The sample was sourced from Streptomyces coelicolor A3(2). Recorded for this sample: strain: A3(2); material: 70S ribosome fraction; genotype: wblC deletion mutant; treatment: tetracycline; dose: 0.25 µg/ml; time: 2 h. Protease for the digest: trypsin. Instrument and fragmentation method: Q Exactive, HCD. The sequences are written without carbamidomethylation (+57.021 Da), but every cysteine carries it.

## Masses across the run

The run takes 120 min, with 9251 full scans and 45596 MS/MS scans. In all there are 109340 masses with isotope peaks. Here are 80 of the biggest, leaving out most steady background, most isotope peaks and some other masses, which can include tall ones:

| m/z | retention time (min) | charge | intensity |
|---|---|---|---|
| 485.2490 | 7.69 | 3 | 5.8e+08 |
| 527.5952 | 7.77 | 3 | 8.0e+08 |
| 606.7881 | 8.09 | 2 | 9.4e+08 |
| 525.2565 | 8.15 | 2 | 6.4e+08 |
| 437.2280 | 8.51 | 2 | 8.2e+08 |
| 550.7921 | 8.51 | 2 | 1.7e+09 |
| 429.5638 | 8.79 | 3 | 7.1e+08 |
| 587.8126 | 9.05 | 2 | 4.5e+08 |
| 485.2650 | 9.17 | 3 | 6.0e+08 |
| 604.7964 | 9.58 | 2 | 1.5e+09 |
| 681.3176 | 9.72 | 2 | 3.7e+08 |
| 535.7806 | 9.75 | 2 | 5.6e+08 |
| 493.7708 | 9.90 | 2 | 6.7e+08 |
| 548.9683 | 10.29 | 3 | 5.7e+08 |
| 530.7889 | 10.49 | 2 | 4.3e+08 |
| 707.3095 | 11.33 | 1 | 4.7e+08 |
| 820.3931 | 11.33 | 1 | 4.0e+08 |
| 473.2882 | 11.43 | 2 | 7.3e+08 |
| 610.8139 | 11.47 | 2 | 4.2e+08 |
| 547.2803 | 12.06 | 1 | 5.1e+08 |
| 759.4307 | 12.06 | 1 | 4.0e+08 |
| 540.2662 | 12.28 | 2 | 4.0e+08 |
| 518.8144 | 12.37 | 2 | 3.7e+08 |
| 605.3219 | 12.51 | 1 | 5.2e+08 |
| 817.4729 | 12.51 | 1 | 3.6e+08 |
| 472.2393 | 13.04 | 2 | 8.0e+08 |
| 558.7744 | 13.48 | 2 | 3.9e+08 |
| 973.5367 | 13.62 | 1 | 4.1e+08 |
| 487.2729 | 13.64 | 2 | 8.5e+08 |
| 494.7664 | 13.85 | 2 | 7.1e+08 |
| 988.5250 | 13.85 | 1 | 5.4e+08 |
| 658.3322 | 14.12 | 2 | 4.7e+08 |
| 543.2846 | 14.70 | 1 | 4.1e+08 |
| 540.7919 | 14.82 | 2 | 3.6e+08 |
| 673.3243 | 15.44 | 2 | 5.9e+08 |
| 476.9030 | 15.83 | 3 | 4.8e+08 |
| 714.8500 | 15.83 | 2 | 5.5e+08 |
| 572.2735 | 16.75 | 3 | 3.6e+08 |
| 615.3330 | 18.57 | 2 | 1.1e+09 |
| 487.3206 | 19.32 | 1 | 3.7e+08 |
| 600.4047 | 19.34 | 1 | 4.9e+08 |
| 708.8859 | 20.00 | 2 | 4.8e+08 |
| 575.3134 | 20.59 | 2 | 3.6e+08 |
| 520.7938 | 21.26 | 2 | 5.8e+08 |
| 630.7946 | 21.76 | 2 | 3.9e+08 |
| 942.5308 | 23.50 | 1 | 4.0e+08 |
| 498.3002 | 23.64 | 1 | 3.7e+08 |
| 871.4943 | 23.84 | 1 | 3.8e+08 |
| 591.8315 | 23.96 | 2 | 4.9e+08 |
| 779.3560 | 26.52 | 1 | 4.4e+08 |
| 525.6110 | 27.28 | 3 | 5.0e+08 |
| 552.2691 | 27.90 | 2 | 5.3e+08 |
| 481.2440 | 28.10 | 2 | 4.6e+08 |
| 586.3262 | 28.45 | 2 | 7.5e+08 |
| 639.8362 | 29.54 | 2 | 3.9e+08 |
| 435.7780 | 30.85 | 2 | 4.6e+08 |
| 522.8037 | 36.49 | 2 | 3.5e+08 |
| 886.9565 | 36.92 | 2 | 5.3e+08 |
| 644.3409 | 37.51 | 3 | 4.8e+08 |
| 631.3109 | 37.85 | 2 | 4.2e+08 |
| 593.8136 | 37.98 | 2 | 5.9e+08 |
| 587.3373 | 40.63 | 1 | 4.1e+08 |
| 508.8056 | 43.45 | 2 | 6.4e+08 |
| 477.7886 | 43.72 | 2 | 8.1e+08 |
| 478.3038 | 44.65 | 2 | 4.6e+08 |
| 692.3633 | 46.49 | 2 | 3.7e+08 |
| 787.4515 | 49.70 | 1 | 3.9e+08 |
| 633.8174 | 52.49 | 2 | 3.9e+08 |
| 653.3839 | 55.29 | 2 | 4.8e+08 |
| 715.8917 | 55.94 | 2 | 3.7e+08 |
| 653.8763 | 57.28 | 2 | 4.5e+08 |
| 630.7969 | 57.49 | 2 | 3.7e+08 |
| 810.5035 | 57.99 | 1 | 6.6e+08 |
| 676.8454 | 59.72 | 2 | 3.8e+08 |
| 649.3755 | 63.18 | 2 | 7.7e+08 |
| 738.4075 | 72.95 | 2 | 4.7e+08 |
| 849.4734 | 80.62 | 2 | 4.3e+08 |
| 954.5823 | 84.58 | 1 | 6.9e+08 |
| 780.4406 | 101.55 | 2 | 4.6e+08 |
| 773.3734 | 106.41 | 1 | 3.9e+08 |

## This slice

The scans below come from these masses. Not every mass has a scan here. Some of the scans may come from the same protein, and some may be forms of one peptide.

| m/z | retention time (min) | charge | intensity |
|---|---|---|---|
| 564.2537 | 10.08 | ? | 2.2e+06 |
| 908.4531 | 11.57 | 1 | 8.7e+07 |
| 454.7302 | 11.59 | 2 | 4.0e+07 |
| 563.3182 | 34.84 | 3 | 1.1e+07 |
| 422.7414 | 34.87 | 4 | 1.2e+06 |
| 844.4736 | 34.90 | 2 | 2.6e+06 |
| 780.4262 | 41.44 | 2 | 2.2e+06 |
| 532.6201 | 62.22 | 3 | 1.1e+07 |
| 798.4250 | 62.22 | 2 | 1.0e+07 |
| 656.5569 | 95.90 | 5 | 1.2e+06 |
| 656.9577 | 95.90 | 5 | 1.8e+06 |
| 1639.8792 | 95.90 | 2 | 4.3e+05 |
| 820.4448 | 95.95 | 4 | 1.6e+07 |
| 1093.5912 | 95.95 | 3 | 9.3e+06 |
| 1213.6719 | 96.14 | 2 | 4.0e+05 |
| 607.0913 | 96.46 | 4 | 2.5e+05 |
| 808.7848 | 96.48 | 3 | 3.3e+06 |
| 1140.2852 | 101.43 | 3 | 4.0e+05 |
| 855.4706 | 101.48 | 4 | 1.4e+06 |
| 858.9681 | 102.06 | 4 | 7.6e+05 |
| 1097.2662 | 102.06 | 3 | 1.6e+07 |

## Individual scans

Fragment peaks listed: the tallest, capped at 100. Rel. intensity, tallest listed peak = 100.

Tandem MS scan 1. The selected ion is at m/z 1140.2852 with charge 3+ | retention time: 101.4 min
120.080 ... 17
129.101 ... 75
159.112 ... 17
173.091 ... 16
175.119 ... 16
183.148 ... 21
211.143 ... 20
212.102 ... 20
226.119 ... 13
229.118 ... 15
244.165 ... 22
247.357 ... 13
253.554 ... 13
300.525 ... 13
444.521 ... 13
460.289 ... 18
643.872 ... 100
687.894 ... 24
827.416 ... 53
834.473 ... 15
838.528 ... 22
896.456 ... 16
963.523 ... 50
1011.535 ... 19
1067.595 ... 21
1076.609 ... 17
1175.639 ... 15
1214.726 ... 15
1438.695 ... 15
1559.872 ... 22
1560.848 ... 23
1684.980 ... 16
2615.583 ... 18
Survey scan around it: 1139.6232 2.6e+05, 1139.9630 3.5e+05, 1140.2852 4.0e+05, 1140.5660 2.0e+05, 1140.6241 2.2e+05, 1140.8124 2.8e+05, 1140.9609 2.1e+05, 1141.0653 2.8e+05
Peak assignments: 244.165 -> y(2) +PK, 827.416 -> y(8), 1011.535 -> y(10) +AL, 1175.639 -> y(23)(2+), 838.528 -> b(8), 1067.595 -> b(10) +ND, 129.101 -> y(1)-H2O, 120.080 -> immonium F
Candidates:
1) KILAELAVNDPNAFAALVEVAQKALPSDVNAPK picked at isotope +2, probability 0.30
2) KILAELAVNDPN(deam)AFAALVEVAQKALPSDVNAPK picked at isotope +1, probability 0.20
3) KILAELAVNDPNAFAALVEVAQ(deam)KALPSDVNAPK picked at isotope +1, probability 0.05
The extra dalton could be deamidation or an isotope peak.

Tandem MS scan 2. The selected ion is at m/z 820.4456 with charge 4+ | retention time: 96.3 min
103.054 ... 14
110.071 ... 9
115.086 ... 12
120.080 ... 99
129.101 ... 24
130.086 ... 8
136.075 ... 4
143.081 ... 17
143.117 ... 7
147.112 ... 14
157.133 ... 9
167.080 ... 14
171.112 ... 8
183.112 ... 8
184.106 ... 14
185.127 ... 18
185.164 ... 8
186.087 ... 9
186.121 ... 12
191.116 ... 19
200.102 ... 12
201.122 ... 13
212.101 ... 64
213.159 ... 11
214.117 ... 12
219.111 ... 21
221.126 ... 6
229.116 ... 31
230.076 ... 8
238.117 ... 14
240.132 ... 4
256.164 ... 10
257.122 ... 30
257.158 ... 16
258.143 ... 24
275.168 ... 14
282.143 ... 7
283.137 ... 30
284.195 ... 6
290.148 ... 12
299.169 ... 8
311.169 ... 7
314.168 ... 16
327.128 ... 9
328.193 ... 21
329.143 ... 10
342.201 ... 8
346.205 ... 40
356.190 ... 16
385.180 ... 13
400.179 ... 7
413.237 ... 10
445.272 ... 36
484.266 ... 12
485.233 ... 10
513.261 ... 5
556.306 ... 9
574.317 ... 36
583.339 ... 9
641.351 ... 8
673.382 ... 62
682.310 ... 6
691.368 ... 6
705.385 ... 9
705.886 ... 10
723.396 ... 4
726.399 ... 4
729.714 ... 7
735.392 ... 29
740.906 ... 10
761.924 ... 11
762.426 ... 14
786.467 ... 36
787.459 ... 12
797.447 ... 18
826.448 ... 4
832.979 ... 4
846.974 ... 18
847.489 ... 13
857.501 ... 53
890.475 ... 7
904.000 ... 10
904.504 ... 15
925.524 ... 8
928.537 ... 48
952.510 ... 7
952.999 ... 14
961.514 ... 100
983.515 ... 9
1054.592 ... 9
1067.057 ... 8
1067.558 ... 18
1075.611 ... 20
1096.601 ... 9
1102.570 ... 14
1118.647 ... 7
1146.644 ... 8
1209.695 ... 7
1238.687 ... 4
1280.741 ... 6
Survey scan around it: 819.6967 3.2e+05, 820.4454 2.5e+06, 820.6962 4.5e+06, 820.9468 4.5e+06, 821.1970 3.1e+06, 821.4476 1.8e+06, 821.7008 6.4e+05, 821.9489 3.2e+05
Peak assignments: 147.112 -> y(1) +K, 275.168 -> y(2) +Q, 346.205 -> y(3) +A, 445.272 -> y(4) +V, 574.317 -> y(5) +E, 673.382 -> y(6) +V, 786.467 -> y(7) +L, 857.501 -> y(8) +A, 928.537 -> y(9) +A, 1075.611 -> y(10) +F, 1146.644 -> y(11) +A, 143.081 -> b(2) +AA, 257.122 -> b(3) +N, 356.190 -> b(4) +V, 485.233 -> b(5) +E, 983.515 -> b(9), 1096.601 -> b(10) +I, 1209.695 -> b(11) +L, 1280.741 -> b(12) +A, 705.385 -> b(13)(2+) +E, 761.924 -> b(14)(2+) +L, 797.447 -> b(15)(2+) +A, 846.974 -> b(16)(2+) +V, 904.000 -> b(17)(2+) +N, 961.514 -> b(18)(2+) +D, 641.351 -> b(18)(3+), 1067.057 -> b(20)(2+) +PN, 1102.570 -> b(21)(2+) +A, 735.392 -> b(21)(3+), 129.101 -> y(1)-H2O, 130.086 -> y(1)-NH3, 257.158 -> y(2)-H2O, 258.143 -> y(2)-NH3, 556.306 -> y(5)-H2O, 328.193 -> y(6)-H2O(2+), 682.310 -> b(7)-NH3, 952.510 -> b(18)-H2O(2+), 952.999 -> b(18)-NH3(2+), 115.086 -> a(2), 143.117 -> internal AV-CO, 157.133 -> internal LA-CO, 171.112 -> internal AV, 184.106 -> internal PN-CO, 185.127 -> internal LA, 185.164 -> internal LV-CO, 186.087 -> internal AN, 186.121 -> internal NV-CO, 191.116 -> internal AF-CO, 200.102 -> internal AQ, 201.122 -> internal VE-CO, 212.101 -> internal PN, 213.159 -> internal LV, 214.117 -> internal NV, 219.111 -> internal AF, 229.116 -> internal VE, 230.076 -> internal ND, 256.164 -> internal AAL, 283.137 -> internal PNA, 284.195 -> internal LAV, 290.148 -> internal AFA, 299.169 -> internal VAQ, 314.168 -> internal LAE, 327.128 -> internal NDP, 329.143 -> internal VND, 342.201 -> internal LVE, 400.179 -> internal AVND, 413.237 -> internal ELAV, 120.080 -> immonium F, 705.886 -> b(13)(2+) iso1, 762.426 -> b(14)(2+) iso1, 904.504 -> b(17)(2+) iso1, 1067.558 -> b(20)(2+) iso1
Candidates:
1) AANVEVDRKILAELAVNDPNAFAALVEVAQK, probability 0.99

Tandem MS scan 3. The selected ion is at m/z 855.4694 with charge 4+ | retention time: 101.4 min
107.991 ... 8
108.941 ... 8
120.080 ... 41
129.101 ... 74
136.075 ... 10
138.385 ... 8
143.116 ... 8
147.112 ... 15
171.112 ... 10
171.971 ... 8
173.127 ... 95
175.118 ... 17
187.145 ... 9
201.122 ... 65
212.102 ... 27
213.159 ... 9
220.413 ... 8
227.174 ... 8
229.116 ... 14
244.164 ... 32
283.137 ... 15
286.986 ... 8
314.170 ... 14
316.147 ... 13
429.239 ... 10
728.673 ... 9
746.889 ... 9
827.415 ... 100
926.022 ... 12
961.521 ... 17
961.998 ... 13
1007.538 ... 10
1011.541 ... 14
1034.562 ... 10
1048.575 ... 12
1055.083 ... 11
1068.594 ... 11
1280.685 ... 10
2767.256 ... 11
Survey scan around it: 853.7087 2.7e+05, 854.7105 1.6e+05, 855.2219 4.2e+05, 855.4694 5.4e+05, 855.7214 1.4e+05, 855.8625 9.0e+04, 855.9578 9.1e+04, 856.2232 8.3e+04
Peak assignments: 147.112 -> y(1) +K, 244.164 -> y(2) +P, 429.239 -> y(4) +NA, 827.415 -> y(8), 1011.541 -> y(10) +AL, 1034.562 -> y(20)(2+), 1068.594 -> b(10), 129.101 -> y(1)-H2O, 283.137 -> internal PNA, 314.170 -> internal LAE, 120.080 -> immonium F
Candidates:
1) KILAELAVN(deam)DPNAFAALVEVAQKALPSDVNAPK picked at isotope +1, probability 0.35
2) KILAELAVNDPNAFAALVEVAQKALPSDVNAPK picked at isotope +2, probability 0.15
3) KILAELAVNDPNAFAALVEVAQ(deam)KALPSDVNAPK picked at isotope +1, probability 0.05
The extra dalton could be deamidation or an isotope peak.

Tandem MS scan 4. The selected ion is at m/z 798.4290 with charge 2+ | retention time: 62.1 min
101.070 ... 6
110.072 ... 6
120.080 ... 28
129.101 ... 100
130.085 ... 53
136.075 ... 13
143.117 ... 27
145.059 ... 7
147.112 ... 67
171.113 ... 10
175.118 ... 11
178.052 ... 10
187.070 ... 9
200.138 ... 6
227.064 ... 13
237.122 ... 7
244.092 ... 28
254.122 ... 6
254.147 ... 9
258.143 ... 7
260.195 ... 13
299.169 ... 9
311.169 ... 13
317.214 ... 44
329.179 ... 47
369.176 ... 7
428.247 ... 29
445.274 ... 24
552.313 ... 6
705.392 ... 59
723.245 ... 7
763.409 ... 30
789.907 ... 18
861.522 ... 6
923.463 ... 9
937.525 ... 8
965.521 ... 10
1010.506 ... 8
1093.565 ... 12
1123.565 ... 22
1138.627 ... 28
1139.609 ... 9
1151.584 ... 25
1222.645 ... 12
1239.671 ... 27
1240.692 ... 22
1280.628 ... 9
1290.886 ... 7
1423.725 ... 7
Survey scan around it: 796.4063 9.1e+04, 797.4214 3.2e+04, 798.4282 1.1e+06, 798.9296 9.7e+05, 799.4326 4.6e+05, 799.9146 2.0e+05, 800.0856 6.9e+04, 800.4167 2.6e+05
Peak assignments: 147.112 -> y(1) +K, 260.195 -> y(2) +L, 317.214 -> y(3) +G, 445.274 -> y(4) +Q, 861.522 -> y(7) +RFI, 1138.627 -> y(9) +YN, 1239.671 -> y(10) +T, 705.392 -> y(12)(2+) +GI, 187.070 -> b(2) +AN(deam), 244.092 -> b(3) +G, 1151.584 -> b(10), 129.101 -> y(1)-H2O, 130.085 -> y(1)-NH3, 428.247 -> y(4)-NH3, 1222.645 -> y(10)-NH3, 227.064 -> b(3)-NH3, 789.907 -> p-NH3(2+), 143.117 -> internal GI-CO, 171.113 -> internal GI, 299.169 -> internal IQG, 101.070 -> immonium Q, 120.080 -> immonium F, 136.075 -> immonium Y
Candidates:
1) AN(deam)GITYNRFIQGLK, probability 0.98

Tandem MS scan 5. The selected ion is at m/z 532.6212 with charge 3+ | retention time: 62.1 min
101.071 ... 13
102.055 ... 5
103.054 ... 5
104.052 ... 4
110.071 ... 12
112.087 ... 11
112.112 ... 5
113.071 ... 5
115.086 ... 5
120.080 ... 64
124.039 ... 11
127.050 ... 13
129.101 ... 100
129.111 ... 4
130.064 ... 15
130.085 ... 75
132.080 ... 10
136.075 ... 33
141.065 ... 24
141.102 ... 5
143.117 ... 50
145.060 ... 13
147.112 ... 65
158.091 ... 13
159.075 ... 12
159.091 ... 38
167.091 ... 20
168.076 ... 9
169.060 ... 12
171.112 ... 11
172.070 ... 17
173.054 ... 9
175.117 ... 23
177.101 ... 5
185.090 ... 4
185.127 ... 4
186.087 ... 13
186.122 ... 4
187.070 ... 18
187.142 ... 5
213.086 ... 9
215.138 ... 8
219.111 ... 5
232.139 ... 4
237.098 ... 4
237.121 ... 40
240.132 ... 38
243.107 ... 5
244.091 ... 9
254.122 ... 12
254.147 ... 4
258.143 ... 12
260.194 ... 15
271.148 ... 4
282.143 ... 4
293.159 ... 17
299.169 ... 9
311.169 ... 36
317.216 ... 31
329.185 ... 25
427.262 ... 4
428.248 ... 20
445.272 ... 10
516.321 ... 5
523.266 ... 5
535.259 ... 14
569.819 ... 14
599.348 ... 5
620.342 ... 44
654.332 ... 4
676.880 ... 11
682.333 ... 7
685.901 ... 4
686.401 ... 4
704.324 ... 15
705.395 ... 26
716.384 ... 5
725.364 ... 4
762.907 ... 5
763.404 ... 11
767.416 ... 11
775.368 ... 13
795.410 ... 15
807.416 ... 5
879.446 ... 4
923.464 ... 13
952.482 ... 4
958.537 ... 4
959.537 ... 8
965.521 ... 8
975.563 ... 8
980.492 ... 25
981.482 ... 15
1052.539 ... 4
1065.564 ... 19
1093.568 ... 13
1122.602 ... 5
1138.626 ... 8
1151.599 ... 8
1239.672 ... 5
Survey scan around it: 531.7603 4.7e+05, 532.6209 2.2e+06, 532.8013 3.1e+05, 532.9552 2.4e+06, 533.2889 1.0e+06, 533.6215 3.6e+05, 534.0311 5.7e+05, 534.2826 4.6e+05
The same neutral mass as scan 4, at another charge and at about the same time. Recurring here: that scan's b(3), y(1), y(2), y(3), y(4), y(9), y(10) and y(12)(2+).
Peak assignments: 147.112 -> y(1) +K, 260.194 -> y(2) +L, 317.216 -> y(3) +G, 445.272 -> y(4) +Q, 975.563 -> y(8), 1138.626 -> y(9) +Y, 569.819 -> y(9)(2+), 1239.672 -> y(10) +T, 620.342 -> y(10)(2+), 676.880 -> y(11)(2+) +I, 705.395 -> y(12)(2+) +G, 762.907 -> y(13)(2+) +N(deam), 187.070 -> b(2) +AN(deam), 244.091 -> b(3) +G, 725.364 -> b(13)(2+), 129.101 -> y(1)-H2O, 130.085 -> y(1)-NH3, 427.262 -> y(4)-H2O, 428.248 -> y(4)-NH3, 958.537 -> y(8)-NH3, 169.060 -> b(2)-H2O, 159.075 -> a(2), 299.169 -> internal IQG, 535.259 -> internal TYNR, 101.071 -> immonium Q, 112.087 -> immonium R-NH3, 120.080 -> immonium F, 129.111 -> immonium R, 136.075 -> immonium Y
Candidates:
1) AN(deam)GITYNRFIQGLK, probability 0.98

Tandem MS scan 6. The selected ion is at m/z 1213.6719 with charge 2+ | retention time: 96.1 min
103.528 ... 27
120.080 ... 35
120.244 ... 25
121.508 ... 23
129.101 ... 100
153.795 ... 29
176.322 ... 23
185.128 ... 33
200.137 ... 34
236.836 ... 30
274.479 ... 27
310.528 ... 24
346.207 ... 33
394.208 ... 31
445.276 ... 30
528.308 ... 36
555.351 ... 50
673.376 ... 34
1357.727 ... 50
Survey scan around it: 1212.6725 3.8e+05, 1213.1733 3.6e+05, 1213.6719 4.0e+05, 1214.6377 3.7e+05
Peak assignments: 346.207 -> y(3) +AQK, 445.276 -> y(4) +V, 673.376 -> y(6) +VE, 1357.727 -> y(13), 555.351 -> b(5), 129.101 -> y(1)-H2O, 120.080 -> immonium F
Candidates:
1) KILAELAVNDPNAFAALVEVAQK picked at isotope +2, probability 0.55

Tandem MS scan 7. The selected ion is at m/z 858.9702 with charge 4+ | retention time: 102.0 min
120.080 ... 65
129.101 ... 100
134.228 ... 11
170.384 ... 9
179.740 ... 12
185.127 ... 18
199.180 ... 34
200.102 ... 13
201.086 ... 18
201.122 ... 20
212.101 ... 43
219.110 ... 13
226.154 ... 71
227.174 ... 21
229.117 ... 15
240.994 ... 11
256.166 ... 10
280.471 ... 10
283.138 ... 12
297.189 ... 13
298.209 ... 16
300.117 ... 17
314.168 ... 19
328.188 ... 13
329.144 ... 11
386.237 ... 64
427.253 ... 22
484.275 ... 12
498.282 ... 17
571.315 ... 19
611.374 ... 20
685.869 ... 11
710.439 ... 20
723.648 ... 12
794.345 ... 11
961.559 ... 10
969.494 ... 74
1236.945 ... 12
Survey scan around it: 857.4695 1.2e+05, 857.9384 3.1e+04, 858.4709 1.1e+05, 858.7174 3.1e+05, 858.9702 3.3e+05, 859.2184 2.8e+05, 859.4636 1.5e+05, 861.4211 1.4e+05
Peak assignments: 386.237 -> y(4), 571.315 -> y(6) +NA, 969.494 -> y(10), 227.174 -> b(2) +IL, 298.209 -> b(3) +A, 427.253 -> b(4) +E, 611.374 -> b(6) +LA, 710.439 -> b(7) +V, 199.180 -> a(2), 256.166 -> internal AAL, 283.138 -> internal PNA, 297.189 -> internal APK, 300.117 -> internal PSD, 314.168 -> internal LAE, 329.144 -> internal VND, 120.080 -> immonium F
Candidates:
1) ILAELAVNDPNAFAALVEVAQKALPSDVNAPKAA picked at isotope +2, probability 0.55

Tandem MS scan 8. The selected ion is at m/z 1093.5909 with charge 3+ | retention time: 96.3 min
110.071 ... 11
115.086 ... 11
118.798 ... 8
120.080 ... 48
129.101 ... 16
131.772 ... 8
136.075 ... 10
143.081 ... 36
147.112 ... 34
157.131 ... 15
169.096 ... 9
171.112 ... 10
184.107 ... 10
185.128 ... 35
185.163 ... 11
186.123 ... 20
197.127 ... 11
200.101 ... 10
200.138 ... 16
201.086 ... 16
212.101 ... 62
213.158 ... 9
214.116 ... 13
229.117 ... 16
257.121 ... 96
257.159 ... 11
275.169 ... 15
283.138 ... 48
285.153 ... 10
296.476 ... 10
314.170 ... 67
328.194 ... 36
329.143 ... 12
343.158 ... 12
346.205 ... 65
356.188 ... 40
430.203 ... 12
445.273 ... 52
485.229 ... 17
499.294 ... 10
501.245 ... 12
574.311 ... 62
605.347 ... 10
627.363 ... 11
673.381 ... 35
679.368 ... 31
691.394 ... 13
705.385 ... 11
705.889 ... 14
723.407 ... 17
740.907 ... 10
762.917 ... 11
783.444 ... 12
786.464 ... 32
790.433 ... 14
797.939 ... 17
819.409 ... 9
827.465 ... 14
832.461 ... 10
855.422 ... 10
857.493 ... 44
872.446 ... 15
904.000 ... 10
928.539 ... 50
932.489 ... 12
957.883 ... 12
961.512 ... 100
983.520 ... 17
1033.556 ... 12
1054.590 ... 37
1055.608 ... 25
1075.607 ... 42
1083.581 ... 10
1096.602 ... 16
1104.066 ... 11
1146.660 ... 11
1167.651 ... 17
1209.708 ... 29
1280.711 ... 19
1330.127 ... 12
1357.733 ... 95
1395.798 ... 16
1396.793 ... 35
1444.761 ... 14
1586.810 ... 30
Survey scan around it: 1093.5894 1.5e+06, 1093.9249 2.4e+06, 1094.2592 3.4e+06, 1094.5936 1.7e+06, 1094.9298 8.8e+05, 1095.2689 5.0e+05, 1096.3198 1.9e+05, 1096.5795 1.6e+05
The same neutral mass as scan 2, in a different charge state and at about the same time. Shared peaks include scan 2's y(3), y(4), y(5), y(6), y(7), y(8), y(9) and y(10).
Peak assignments: 147.112 -> y(1) +K, 275.169 -> y(2) +Q, 346.205 -> y(3) +A, 445.273 -> y(4) +V, 574.311 -> y(5) +E, 673.381 -> y(6) +V, 786.464 -> y(7) +L, 857.493 -> y(8) +A, 928.539 -> y(9) +A, 1075.607 -> y(10) +F, 1357.733 -> y(13) +PNA, 679.368 -> y(13)(2+), 1586.810 -> y(15) +ND, 143.081 -> b(2) +AA, 257.121 -> b(3) +N, 356.188 -> b(4) +V, 485.229 -> b(5) +E, 855.422 -> b(8) +VDR, 983.520 -> b(9) +K, 1096.602 -> b(10) +I, 605.347 -> b(11)(2+) +L, 1280.711 -> b(12) +A, 705.385 -> b(13)(2+) +E, 904.000 -> b(17)(2+), 961.512 -> b(18)(2+) +D, 129.101 -> y(1)-H2O, 257.159 -> y(2)-H2O, 328.194 -> y(6)-H2O(2+), 115.086 -> a(2), 157.131 -> internal LA-CO, 171.112 -> internal AV, 184.107 -> internal PN-CO, 185.128 -> internal LA, 185.163 -> internal LV-CO, 186.123 -> internal NV-CO, 200.101 -> internal AQ, 201.086 -> internal AE, 212.101 -> internal PN, 213.158 -> internal LV, 214.116 -> internal NV, 229.117 -> internal VE, 283.138 -> internal PNA, 285.153 -> internal ANV, 314.170 -> internal LAE, 329.143 -> internal VND, 343.158 -> internal NVE, 430.203 -> internal PNAF, 499.294 -> internal VDRK, 501.245 -> internal PNAFA, 120.080 -> immonium F, 705.889 -> b(13)(2+) iso1
Candidates:
1) AANVEVDRKILAELAVNDPNAFAALVEVAQK, probability 0.99

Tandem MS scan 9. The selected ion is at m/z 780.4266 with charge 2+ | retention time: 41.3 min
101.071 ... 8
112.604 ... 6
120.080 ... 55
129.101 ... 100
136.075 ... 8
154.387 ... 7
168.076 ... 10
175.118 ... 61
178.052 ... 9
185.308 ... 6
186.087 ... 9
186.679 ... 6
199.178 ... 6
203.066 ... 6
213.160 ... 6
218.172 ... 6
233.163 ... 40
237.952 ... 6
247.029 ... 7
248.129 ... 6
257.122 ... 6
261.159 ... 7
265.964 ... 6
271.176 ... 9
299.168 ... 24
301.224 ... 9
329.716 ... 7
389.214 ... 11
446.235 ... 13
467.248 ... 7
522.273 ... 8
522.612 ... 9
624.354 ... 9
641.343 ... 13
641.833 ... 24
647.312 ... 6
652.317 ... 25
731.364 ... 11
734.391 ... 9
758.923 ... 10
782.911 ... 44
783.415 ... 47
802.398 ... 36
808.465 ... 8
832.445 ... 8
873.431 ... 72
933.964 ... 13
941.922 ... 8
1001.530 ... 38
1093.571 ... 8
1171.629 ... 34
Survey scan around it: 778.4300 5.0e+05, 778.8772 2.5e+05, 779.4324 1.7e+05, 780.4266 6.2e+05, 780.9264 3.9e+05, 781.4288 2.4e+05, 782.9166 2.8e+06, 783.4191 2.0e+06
Peak assignments: 175.118 -> y(1) +R, 731.364 -> y(6), 802.398 -> y(7) +A, 873.431 -> y(8) +A, 1001.530 -> y(9) +K, 261.159 -> b(2) +FI, 389.214 -> b(3) +Q, 446.235 -> b(4) +G, 1171.629 -> b(11), 641.343 -> y(12)-H2O(2+), 641.833 -> y(12)-NH3(2+), 233.163 -> a(2), 186.087 -> internal QG, 257.122 -> internal AAN, 271.176 -> internal KAA, 299.168 -> internal IQG, 101.071 -> immonium Q, 120.080 -> immonium F
Candidates:
1) FIQGLKAANVEVDR, probability 0.99

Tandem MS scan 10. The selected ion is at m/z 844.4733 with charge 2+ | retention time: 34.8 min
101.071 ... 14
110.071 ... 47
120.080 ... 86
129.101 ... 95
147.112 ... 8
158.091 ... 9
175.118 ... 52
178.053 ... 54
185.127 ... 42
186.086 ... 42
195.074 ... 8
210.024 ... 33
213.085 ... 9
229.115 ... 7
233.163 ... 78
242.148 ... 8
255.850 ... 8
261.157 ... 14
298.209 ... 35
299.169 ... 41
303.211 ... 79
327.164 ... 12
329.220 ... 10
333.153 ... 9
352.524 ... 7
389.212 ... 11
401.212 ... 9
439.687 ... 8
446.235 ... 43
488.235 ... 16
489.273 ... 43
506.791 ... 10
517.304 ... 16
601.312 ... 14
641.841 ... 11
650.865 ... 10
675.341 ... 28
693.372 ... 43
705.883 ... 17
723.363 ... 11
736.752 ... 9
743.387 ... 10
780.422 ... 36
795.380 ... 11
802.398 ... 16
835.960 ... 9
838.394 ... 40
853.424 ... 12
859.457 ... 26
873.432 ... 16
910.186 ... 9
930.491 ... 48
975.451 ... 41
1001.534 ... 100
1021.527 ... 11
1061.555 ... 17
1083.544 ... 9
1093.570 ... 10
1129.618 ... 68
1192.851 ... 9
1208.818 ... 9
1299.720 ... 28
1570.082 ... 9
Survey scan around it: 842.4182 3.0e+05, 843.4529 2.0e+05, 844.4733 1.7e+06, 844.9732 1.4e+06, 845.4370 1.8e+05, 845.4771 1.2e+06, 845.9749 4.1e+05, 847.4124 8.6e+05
Against scan 9, the neutral mass is about 128.09 Da heavier. Shared peaks include that scan's b(2), b(3) and b(4). Shifted by that mass: that scan's y(1) to 303.211 (y(2) here), y(6) to 859.457 (y(7) here), y(7) to 930.491 (y(8) here), y(8) to 1001.534 (y(9) here), y(9) to 1129.618 (y(10) here).
Peak assignments: 147.112 -> y(1) +K, 303.211 -> y(2) +R, 517.304 -> y(4) +VD, 859.457 -> y(7) +NVE, 930.491 -> y(8) +A, 1001.534 -> y(9) +A, 1129.618 -> y(10) +K, 1299.720 -> y(12) +GL, 261.157 -> b(2) +FI, 389.212 -> b(3) +Q, 446.235 -> b(4) +G, 693.372 -> b(13)(2+), 129.101 -> y(1)-H2O, 401.212 -> y(3)-NH3, 705.883 -> y(13)-NH3(2+), 233.163 -> a(2), 835.960 -> p-NH3(2+), 158.091 -> internal QG-CO, 186.086 -> internal QG, 229.115 -> internal VE, 242.148 -> internal IQ, 299.169 -> internal IQG, 101.071 -> immonium Q, 120.080 -> immonium F
Candidates:
1) FIQGLKAANVEVDRK, probability 0.99

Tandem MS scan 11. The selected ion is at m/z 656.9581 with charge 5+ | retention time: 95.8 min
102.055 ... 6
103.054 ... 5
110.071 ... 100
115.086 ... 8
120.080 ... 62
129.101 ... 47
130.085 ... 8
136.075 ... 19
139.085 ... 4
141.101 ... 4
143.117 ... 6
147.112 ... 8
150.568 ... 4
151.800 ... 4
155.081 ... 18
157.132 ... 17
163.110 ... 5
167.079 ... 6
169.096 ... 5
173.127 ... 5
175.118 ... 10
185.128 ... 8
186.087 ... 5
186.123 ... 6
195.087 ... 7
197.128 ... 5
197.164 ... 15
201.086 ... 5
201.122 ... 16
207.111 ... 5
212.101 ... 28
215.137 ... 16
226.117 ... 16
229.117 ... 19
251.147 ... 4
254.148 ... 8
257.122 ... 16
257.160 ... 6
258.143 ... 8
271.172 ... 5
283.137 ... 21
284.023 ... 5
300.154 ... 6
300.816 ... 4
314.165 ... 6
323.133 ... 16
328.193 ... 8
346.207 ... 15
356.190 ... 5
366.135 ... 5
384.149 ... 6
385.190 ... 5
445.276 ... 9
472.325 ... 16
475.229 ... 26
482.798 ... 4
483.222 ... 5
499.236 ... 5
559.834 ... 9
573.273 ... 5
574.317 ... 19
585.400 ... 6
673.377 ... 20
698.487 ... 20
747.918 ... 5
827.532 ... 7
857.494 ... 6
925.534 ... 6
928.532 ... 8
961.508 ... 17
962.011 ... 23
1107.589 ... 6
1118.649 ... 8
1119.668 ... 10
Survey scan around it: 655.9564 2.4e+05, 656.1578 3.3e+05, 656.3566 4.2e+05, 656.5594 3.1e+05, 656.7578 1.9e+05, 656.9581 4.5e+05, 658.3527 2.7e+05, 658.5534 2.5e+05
Peak assignments: 147.112 -> y(1) +K, 346.207 -> y(3) +AQ, 445.276 -> y(4) +V, 574.317 -> y(5) +E, 673.377 -> y(6) +V, 857.494 -> y(8) +AL, 928.532 -> y(9) +A, 257.122 -> b(3) +AAN, 356.190 -> b(4) +V, 961.508 -> b(18)(2+), 129.101 -> y(1)-H2O, 130.085 -> y(1)-NH3, 257.160 -> y(2)-H2O, 258.143 -> y(2)-NH3, 328.193 -> y(6)-H2O(2+), 115.086 -> a(2), 283.137 -> internal PNA, 300.154 -> internal EVA, 102.055 -> immonium E, 120.080 -> immonium F, 962.011 -> b(18)(2+) iso1
Candidates:
1) AANVEVDRKILAELAVNDPNAFAALVEVAQK picked at isotope +2, probability 0.85

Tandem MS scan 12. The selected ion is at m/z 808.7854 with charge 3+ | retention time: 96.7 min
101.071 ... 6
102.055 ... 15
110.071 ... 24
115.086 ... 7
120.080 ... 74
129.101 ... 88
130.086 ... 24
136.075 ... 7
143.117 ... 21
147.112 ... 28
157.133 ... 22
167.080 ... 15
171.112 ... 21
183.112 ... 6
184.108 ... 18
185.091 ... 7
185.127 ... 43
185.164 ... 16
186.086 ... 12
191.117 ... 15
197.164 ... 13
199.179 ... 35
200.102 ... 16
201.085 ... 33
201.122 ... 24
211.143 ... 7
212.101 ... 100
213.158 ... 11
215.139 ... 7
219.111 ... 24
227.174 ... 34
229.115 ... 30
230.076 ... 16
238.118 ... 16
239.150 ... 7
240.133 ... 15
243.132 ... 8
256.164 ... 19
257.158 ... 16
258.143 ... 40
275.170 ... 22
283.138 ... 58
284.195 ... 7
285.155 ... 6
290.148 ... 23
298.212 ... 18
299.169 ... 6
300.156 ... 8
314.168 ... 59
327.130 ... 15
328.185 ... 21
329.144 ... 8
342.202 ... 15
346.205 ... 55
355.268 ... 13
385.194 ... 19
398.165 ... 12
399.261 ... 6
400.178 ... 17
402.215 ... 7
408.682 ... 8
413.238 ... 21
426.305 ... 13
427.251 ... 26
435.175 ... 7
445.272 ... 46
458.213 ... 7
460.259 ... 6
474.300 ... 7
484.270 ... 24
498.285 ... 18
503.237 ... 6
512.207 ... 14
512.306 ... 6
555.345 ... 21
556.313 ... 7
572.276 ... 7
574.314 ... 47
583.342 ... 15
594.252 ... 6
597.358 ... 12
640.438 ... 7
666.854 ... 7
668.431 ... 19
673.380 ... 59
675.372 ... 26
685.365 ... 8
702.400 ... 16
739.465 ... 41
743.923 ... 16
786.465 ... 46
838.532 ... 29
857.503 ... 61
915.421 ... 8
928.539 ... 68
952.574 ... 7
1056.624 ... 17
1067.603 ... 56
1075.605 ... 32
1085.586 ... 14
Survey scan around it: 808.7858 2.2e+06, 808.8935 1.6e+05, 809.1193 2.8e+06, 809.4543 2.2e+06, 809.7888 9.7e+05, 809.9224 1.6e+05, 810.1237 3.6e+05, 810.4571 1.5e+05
Compared with scan 8, the neutral mass is about 854.42 Da lighter. The peaks in common include that scan's y(3), y(4), y(5), y(6), y(7), y(8), y(9) and y(10). Moved by the same mass: scan 8's b(12) to 426.305 (b(4) here).
Peak assignments: 147.112 -> y(1) +K, 275.170 -> y(2) +Q, 346.205 -> y(3) +A, 445.272 -> y(4) +V, 574.314 -> y(5) +E, 673.380 -> y(6) +V, 786.465 -> y(7) +L, 857.503 -> y(8) +A, 928.539 -> y(9) +A, 1075.605 -> y(10) +F, 355.268 -> b(3) +KIL, 426.305 -> b(4) +A, 555.345 -> b(5) +E, 668.431 -> b(6) +L, 739.465 -> b(7) +A, 838.532 -> b(8) +V, 952.574 -> b(9) +N, 1067.603 -> b(10) +D, 675.372 -> b(13)(2+) +PNA, 129.101 -> y(1)-H2O, 130.086 -> y(1)-NH3, 257.158 -> y(2)-H2O, 258.143 -> y(2)-NH3, 666.854 -> b(13)-NH3(2+), 640.438 -> a(6), 256.164 -> internal AAL, 283.138 -> internal PNA, 284.195 -> internal LAV, 285.155 -> internal AVN, 290.148 -> internal AFA, 298.212 -> internal ILA, 299.169 -> internal VAQ, 314.168 -> internal LAE, 327.130 -> internal NDP, 328.185 -> internal VEV, 329.144 -> internal VND, 342.202 -> internal LVE, 398.165 -> internal DPNA, 400.178 -> internal AVND, 413.238 -> internal ELAV, 427.251 -> internal ILAE, 572.276 -> internal PNAFAA, 101.071 -> immonium Q, 102.055 -> immonium E, 120.080 -> immonium F
Candidates:
1) KILAELAVNDPNAFAALVEVAQK, probability 0.99

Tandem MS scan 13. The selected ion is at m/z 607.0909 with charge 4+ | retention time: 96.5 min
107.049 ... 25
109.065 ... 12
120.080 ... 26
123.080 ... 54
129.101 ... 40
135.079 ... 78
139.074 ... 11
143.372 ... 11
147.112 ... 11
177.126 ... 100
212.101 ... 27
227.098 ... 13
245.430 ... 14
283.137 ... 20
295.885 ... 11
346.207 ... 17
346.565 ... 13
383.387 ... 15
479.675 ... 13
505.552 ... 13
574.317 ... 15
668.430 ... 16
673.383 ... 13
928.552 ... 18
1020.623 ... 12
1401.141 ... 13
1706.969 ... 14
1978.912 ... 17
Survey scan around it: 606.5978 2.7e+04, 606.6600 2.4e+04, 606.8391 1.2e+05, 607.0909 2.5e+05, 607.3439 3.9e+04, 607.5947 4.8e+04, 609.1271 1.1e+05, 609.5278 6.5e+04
Peak assignments: 147.112 -> y(1) +K, 346.207 -> y(3) +AQ, 574.317 -> y(5) +EV, 673.383 -> y(6) +V, 668.430 -> b(6), 129.101 -> y(1)-H2O, 120.080 -> immonium F
Candidates:
1) KILAELAVNDPNAFAALVEVAQK picked at isotope +1, probability 0.90

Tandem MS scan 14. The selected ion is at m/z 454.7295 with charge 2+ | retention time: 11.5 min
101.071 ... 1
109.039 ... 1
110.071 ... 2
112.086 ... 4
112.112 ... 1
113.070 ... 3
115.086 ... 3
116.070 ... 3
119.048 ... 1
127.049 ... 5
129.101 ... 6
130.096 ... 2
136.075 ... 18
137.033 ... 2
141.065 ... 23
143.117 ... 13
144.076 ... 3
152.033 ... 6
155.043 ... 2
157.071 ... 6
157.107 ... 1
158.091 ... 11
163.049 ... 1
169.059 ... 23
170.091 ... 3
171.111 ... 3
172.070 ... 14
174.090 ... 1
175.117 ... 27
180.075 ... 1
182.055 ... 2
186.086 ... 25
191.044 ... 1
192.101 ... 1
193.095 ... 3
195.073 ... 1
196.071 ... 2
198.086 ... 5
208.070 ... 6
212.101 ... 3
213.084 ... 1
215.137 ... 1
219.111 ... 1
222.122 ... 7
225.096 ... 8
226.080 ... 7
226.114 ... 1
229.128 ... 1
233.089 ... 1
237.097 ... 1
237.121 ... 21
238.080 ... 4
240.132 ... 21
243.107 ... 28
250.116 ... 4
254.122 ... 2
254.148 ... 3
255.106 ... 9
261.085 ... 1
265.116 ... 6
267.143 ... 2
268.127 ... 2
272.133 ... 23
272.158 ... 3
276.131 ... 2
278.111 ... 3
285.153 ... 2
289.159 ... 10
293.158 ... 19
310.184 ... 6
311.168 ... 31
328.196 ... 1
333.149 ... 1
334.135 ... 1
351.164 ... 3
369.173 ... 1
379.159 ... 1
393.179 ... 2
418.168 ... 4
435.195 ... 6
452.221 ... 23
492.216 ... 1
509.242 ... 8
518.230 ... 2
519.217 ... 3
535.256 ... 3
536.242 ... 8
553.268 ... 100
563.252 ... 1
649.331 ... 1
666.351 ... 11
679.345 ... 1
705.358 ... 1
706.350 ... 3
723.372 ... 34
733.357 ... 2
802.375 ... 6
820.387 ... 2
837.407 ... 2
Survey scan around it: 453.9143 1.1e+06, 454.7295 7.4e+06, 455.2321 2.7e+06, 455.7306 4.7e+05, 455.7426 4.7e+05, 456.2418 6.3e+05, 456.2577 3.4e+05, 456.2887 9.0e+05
Peak assignments: 175.117 -> y(1) +R, 289.159 -> y(2) +N, 452.221 -> y(3) +Y, 553.268 -> y(4) +T, 666.351 -> y(5) +I, 723.372 -> y(6) +G, 837.407 -> y(7) +N, 186.086 -> b(2) +AN, 243.107 -> b(3) +G, 157.107 -> y(1)-H2O, 272.133 -> y(2)-NH3, 435.195 -> y(3)-NH3, 535.256 -> y(4)-H2O, 536.242 -> y(4)-NH3, 649.331 -> y(5)-NH3, 705.358 -> y(6)-H2O, 706.350 -> y(6)-NH3, 820.387 -> y(7)-NH3, 169.059 -> b(2)-NH3, 225.096 -> b(3)-H2O, 226.080 -> b(3)-NH3, 158.091 -> a(2), 143.117 -> internal GI-CO, 144.076 -> internal NG-CO, 171.111 -> internal GI, 172.070 -> internal NG, 215.137 -> internal IT, 237.121 -> internal TY-CO, 250.116 -> internal YN-CO, 254.148 -> internal GIT-H2O, 265.116 -> internal TY, 272.158 -> internal GIT, 278.111 -> internal YN, 285.153 -> internal NGI, 379.159 -> internal TYN, 112.086 -> immonium R-NH3, 136.075 -> immonium Y
Candidates:
1) ANGITYNR, probability 0.99

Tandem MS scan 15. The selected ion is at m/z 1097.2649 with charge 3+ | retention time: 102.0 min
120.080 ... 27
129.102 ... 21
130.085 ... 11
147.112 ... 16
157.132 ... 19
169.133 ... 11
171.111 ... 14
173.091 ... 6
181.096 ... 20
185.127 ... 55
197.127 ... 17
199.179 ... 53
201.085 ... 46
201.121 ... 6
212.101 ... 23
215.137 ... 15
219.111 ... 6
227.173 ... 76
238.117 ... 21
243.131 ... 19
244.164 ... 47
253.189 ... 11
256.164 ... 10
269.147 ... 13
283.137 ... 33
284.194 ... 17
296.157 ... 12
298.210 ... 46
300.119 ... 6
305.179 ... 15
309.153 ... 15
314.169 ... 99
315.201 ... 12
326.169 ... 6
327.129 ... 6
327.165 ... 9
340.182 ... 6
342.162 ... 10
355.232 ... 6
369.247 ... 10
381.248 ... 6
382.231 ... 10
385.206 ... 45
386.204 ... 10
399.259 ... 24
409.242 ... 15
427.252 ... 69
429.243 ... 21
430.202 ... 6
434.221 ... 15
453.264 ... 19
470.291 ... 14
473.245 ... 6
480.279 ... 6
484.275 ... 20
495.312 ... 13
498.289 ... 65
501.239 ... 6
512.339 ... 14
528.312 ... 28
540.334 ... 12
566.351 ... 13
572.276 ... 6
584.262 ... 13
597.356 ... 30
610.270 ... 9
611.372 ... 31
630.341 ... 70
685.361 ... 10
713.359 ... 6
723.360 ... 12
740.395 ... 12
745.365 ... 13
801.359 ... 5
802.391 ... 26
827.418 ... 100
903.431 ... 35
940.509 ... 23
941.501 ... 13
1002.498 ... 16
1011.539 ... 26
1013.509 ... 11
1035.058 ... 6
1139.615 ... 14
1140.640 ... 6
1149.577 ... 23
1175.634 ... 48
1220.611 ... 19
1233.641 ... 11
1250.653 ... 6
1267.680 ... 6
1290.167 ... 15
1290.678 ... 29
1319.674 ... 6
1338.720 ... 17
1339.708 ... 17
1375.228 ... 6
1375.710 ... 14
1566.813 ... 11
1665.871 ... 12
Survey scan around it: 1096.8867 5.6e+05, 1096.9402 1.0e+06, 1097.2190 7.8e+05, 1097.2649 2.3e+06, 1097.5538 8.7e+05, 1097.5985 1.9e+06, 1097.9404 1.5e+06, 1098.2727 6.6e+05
Peak assignments: 147.112 -> y(1) +K, 244.164 -> y(2) +P, 315.201 -> y(3) +A, 429.243 -> y(4) +N, 528.312 -> y(5) +V, 827.418 -> y(8) +PSD, 940.509 -> y(9) +L, 1011.539 -> y(10) +A, 1267.680 -> y(12) +QK, 1338.720 -> y(13) +A, 1175.634 -> y(23)(2+), 1290.167 -> y(25)(2+) +ND, 1339.708 -> y(26)(2+) +V, 1375.228 -> y(27)(2+) +A, 227.173 -> b(2) +IL, 298.210 -> b(3) +A, 427.252 -> b(4) +E, 540.334 -> b(5) +L, 611.372 -> b(6) +A, 1139.615 -> b(22)(2+), 129.102 -> y(1)-H2O, 130.085 -> y(1)-NH3, 1250.653 -> y(12)-NH3, 409.242 -> b(4)-H2O, 199.179 -> a(2), 399.259 -> a(4), 512.339 -> a(5), 256.164 -> internal AAL, 283.137 -> internal PNA, 284.194 -> internal LAV, 296.157 -> internal LAE-H2O, 300.119 -> internal PSD, 314.169 -> internal LAE, 327.129 -> internal NDP, 355.232 -> internal AALV, 385.206 -> internal AELA, 430.202 -> internal PNAF, 501.239 -> internal PNAFA, 572.276 -> internal PNAFAA, 584.262 -> internal PSDVNA, 120.080 -> immonium F, 1290.678 -> y(25)(2+) iso1
Candidates:
1) ILAELAVNDPNAFAALVEVAQKALPSDVNAPK picked at isotope +1, probability 0.98

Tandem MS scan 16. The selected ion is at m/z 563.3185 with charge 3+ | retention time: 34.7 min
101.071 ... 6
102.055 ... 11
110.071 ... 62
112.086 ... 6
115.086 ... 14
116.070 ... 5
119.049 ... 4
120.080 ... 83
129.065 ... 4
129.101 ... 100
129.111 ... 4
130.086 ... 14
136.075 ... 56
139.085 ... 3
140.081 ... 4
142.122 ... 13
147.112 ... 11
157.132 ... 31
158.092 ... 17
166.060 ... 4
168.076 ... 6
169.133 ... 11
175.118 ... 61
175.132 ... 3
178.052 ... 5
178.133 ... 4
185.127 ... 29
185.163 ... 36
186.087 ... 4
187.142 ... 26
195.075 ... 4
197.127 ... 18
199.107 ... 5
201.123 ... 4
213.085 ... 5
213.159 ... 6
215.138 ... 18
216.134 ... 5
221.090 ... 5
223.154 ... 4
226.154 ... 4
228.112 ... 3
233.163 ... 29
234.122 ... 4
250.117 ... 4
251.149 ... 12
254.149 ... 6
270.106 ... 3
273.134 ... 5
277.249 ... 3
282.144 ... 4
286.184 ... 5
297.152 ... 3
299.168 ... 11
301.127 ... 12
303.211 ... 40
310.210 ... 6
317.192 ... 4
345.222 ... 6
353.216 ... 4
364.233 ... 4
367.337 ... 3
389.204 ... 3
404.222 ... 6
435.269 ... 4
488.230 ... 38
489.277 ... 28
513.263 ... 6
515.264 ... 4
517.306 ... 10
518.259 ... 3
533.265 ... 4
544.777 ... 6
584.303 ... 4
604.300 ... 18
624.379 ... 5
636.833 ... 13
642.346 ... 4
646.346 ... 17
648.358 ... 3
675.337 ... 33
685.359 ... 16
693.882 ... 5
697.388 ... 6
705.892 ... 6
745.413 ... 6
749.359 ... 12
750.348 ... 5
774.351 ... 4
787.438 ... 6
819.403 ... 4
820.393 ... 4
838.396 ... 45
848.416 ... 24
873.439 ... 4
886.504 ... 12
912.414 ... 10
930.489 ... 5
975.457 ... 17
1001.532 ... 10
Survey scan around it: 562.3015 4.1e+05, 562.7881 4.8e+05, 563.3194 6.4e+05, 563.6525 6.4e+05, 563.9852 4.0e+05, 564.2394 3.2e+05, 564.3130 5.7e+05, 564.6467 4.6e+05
Same neutral mass as scan 10, at another charge and at about the same time. The peaks in common include scan 10's y(1), y(2), y(4), y(8) and y(9).
Peak assignments: 147.112 -> y(1) +K, 303.211 -> y(2) +R, 517.306 -> y(4) +VD, 646.346 -> y(5) +E, 745.413 -> y(6) +V, 930.489 -> y(8) +AN, 1001.532 -> y(9) +A, 129.101 -> y(1)-H2O, 130.086 -> y(1)-NH3, 286.184 -> y(2)-NH3, 705.892 -> y(13)-NH3(2+), 233.163 -> a(2), 101.071 -> immonium Q, 102.055 -> immonium E, 112.086 -> immonium R-NH3, 120.080 -> immonium F, 129.111 -> immonium R
Candidates:
1) FIQGLKAANVEVDRK, probability 0.98

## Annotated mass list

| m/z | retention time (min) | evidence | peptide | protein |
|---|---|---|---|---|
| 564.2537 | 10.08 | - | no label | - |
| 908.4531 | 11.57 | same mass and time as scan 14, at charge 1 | ANGITYNR | rplT |
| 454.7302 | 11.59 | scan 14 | ANGITYNR | rplT |
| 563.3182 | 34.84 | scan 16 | FIQGLKAANVEVDRK | rplT |
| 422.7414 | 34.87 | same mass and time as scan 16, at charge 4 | FIQGLKAANVEVDRK | rplT |
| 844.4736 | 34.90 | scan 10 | FIQGLKAANVEVDRK | rplT |
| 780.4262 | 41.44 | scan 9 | FIQGLKAANVEVDR | rplT |
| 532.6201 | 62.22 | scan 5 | AN(deam)GITYNRFIQGLK | rplT |
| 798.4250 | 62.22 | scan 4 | AN(deam)GITYNRFIQGLK | rplT |
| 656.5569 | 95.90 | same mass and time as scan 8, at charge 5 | AANVEVDRKILAELAVNDPNAFAALVEVAQK | rplT |
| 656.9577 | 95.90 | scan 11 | AANVEVDRKILAELAVNDPNAFAALVEVAQK picked at isotope +2 | rplT |
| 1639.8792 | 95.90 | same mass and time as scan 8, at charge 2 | AANVEVDRKILAELAVNDPNAFAALVEVAQK | rplT |
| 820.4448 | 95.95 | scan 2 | AANVEVDRKILAELAVNDPNAFAALVEVAQK | rplT |
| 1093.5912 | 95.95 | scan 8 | AANVEVDRKILAELAVNDPNAFAALVEVAQK | rplT |
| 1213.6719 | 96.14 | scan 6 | KILAELAVNDPNAFAALVEVAQK picked at isotope +2 (uncertain) | rplT, if the peptide is right |
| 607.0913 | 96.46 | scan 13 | KILAELAVNDPNAFAALVEVAQK picked at isotope +1 | rplT |
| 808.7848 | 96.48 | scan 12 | KILAELAVNDPNAFAALVEVAQK | rplT |
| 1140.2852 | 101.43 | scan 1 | KILAELAVNDPNAFAALVEVAQKALPSDVNAPK picked at isotope +2 (only a guess) | rplT, if the peptide is right |
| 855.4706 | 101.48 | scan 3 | KILAELAVN(deam)DPNAFAALVEVAQKALPSDVNAPK picked at isotope +1 (only a guess) | rplT, if the peptide is right |
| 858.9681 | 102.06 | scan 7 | ILAELAVNDPNAFAALVEVAQKALPSDVNAPKAA picked at isotope +2 (uncertain) | rplT, if the peptide is right |
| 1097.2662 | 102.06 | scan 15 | ILAELAVNDPNAFAALVEVAQKALPSDVNAPK picked at isotope +1 | rplT |

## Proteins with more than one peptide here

- Scans 2, 4, 5, 8, 9, 10, 11, 12, 13, 14, 15 and 16: 7 peptides of Large ribosomal subunit protein bL20 (rplT, O88058). These scans cover residues 71-125 of its 127 residues. Scans 1, 3, 6 and 7 may belong here too.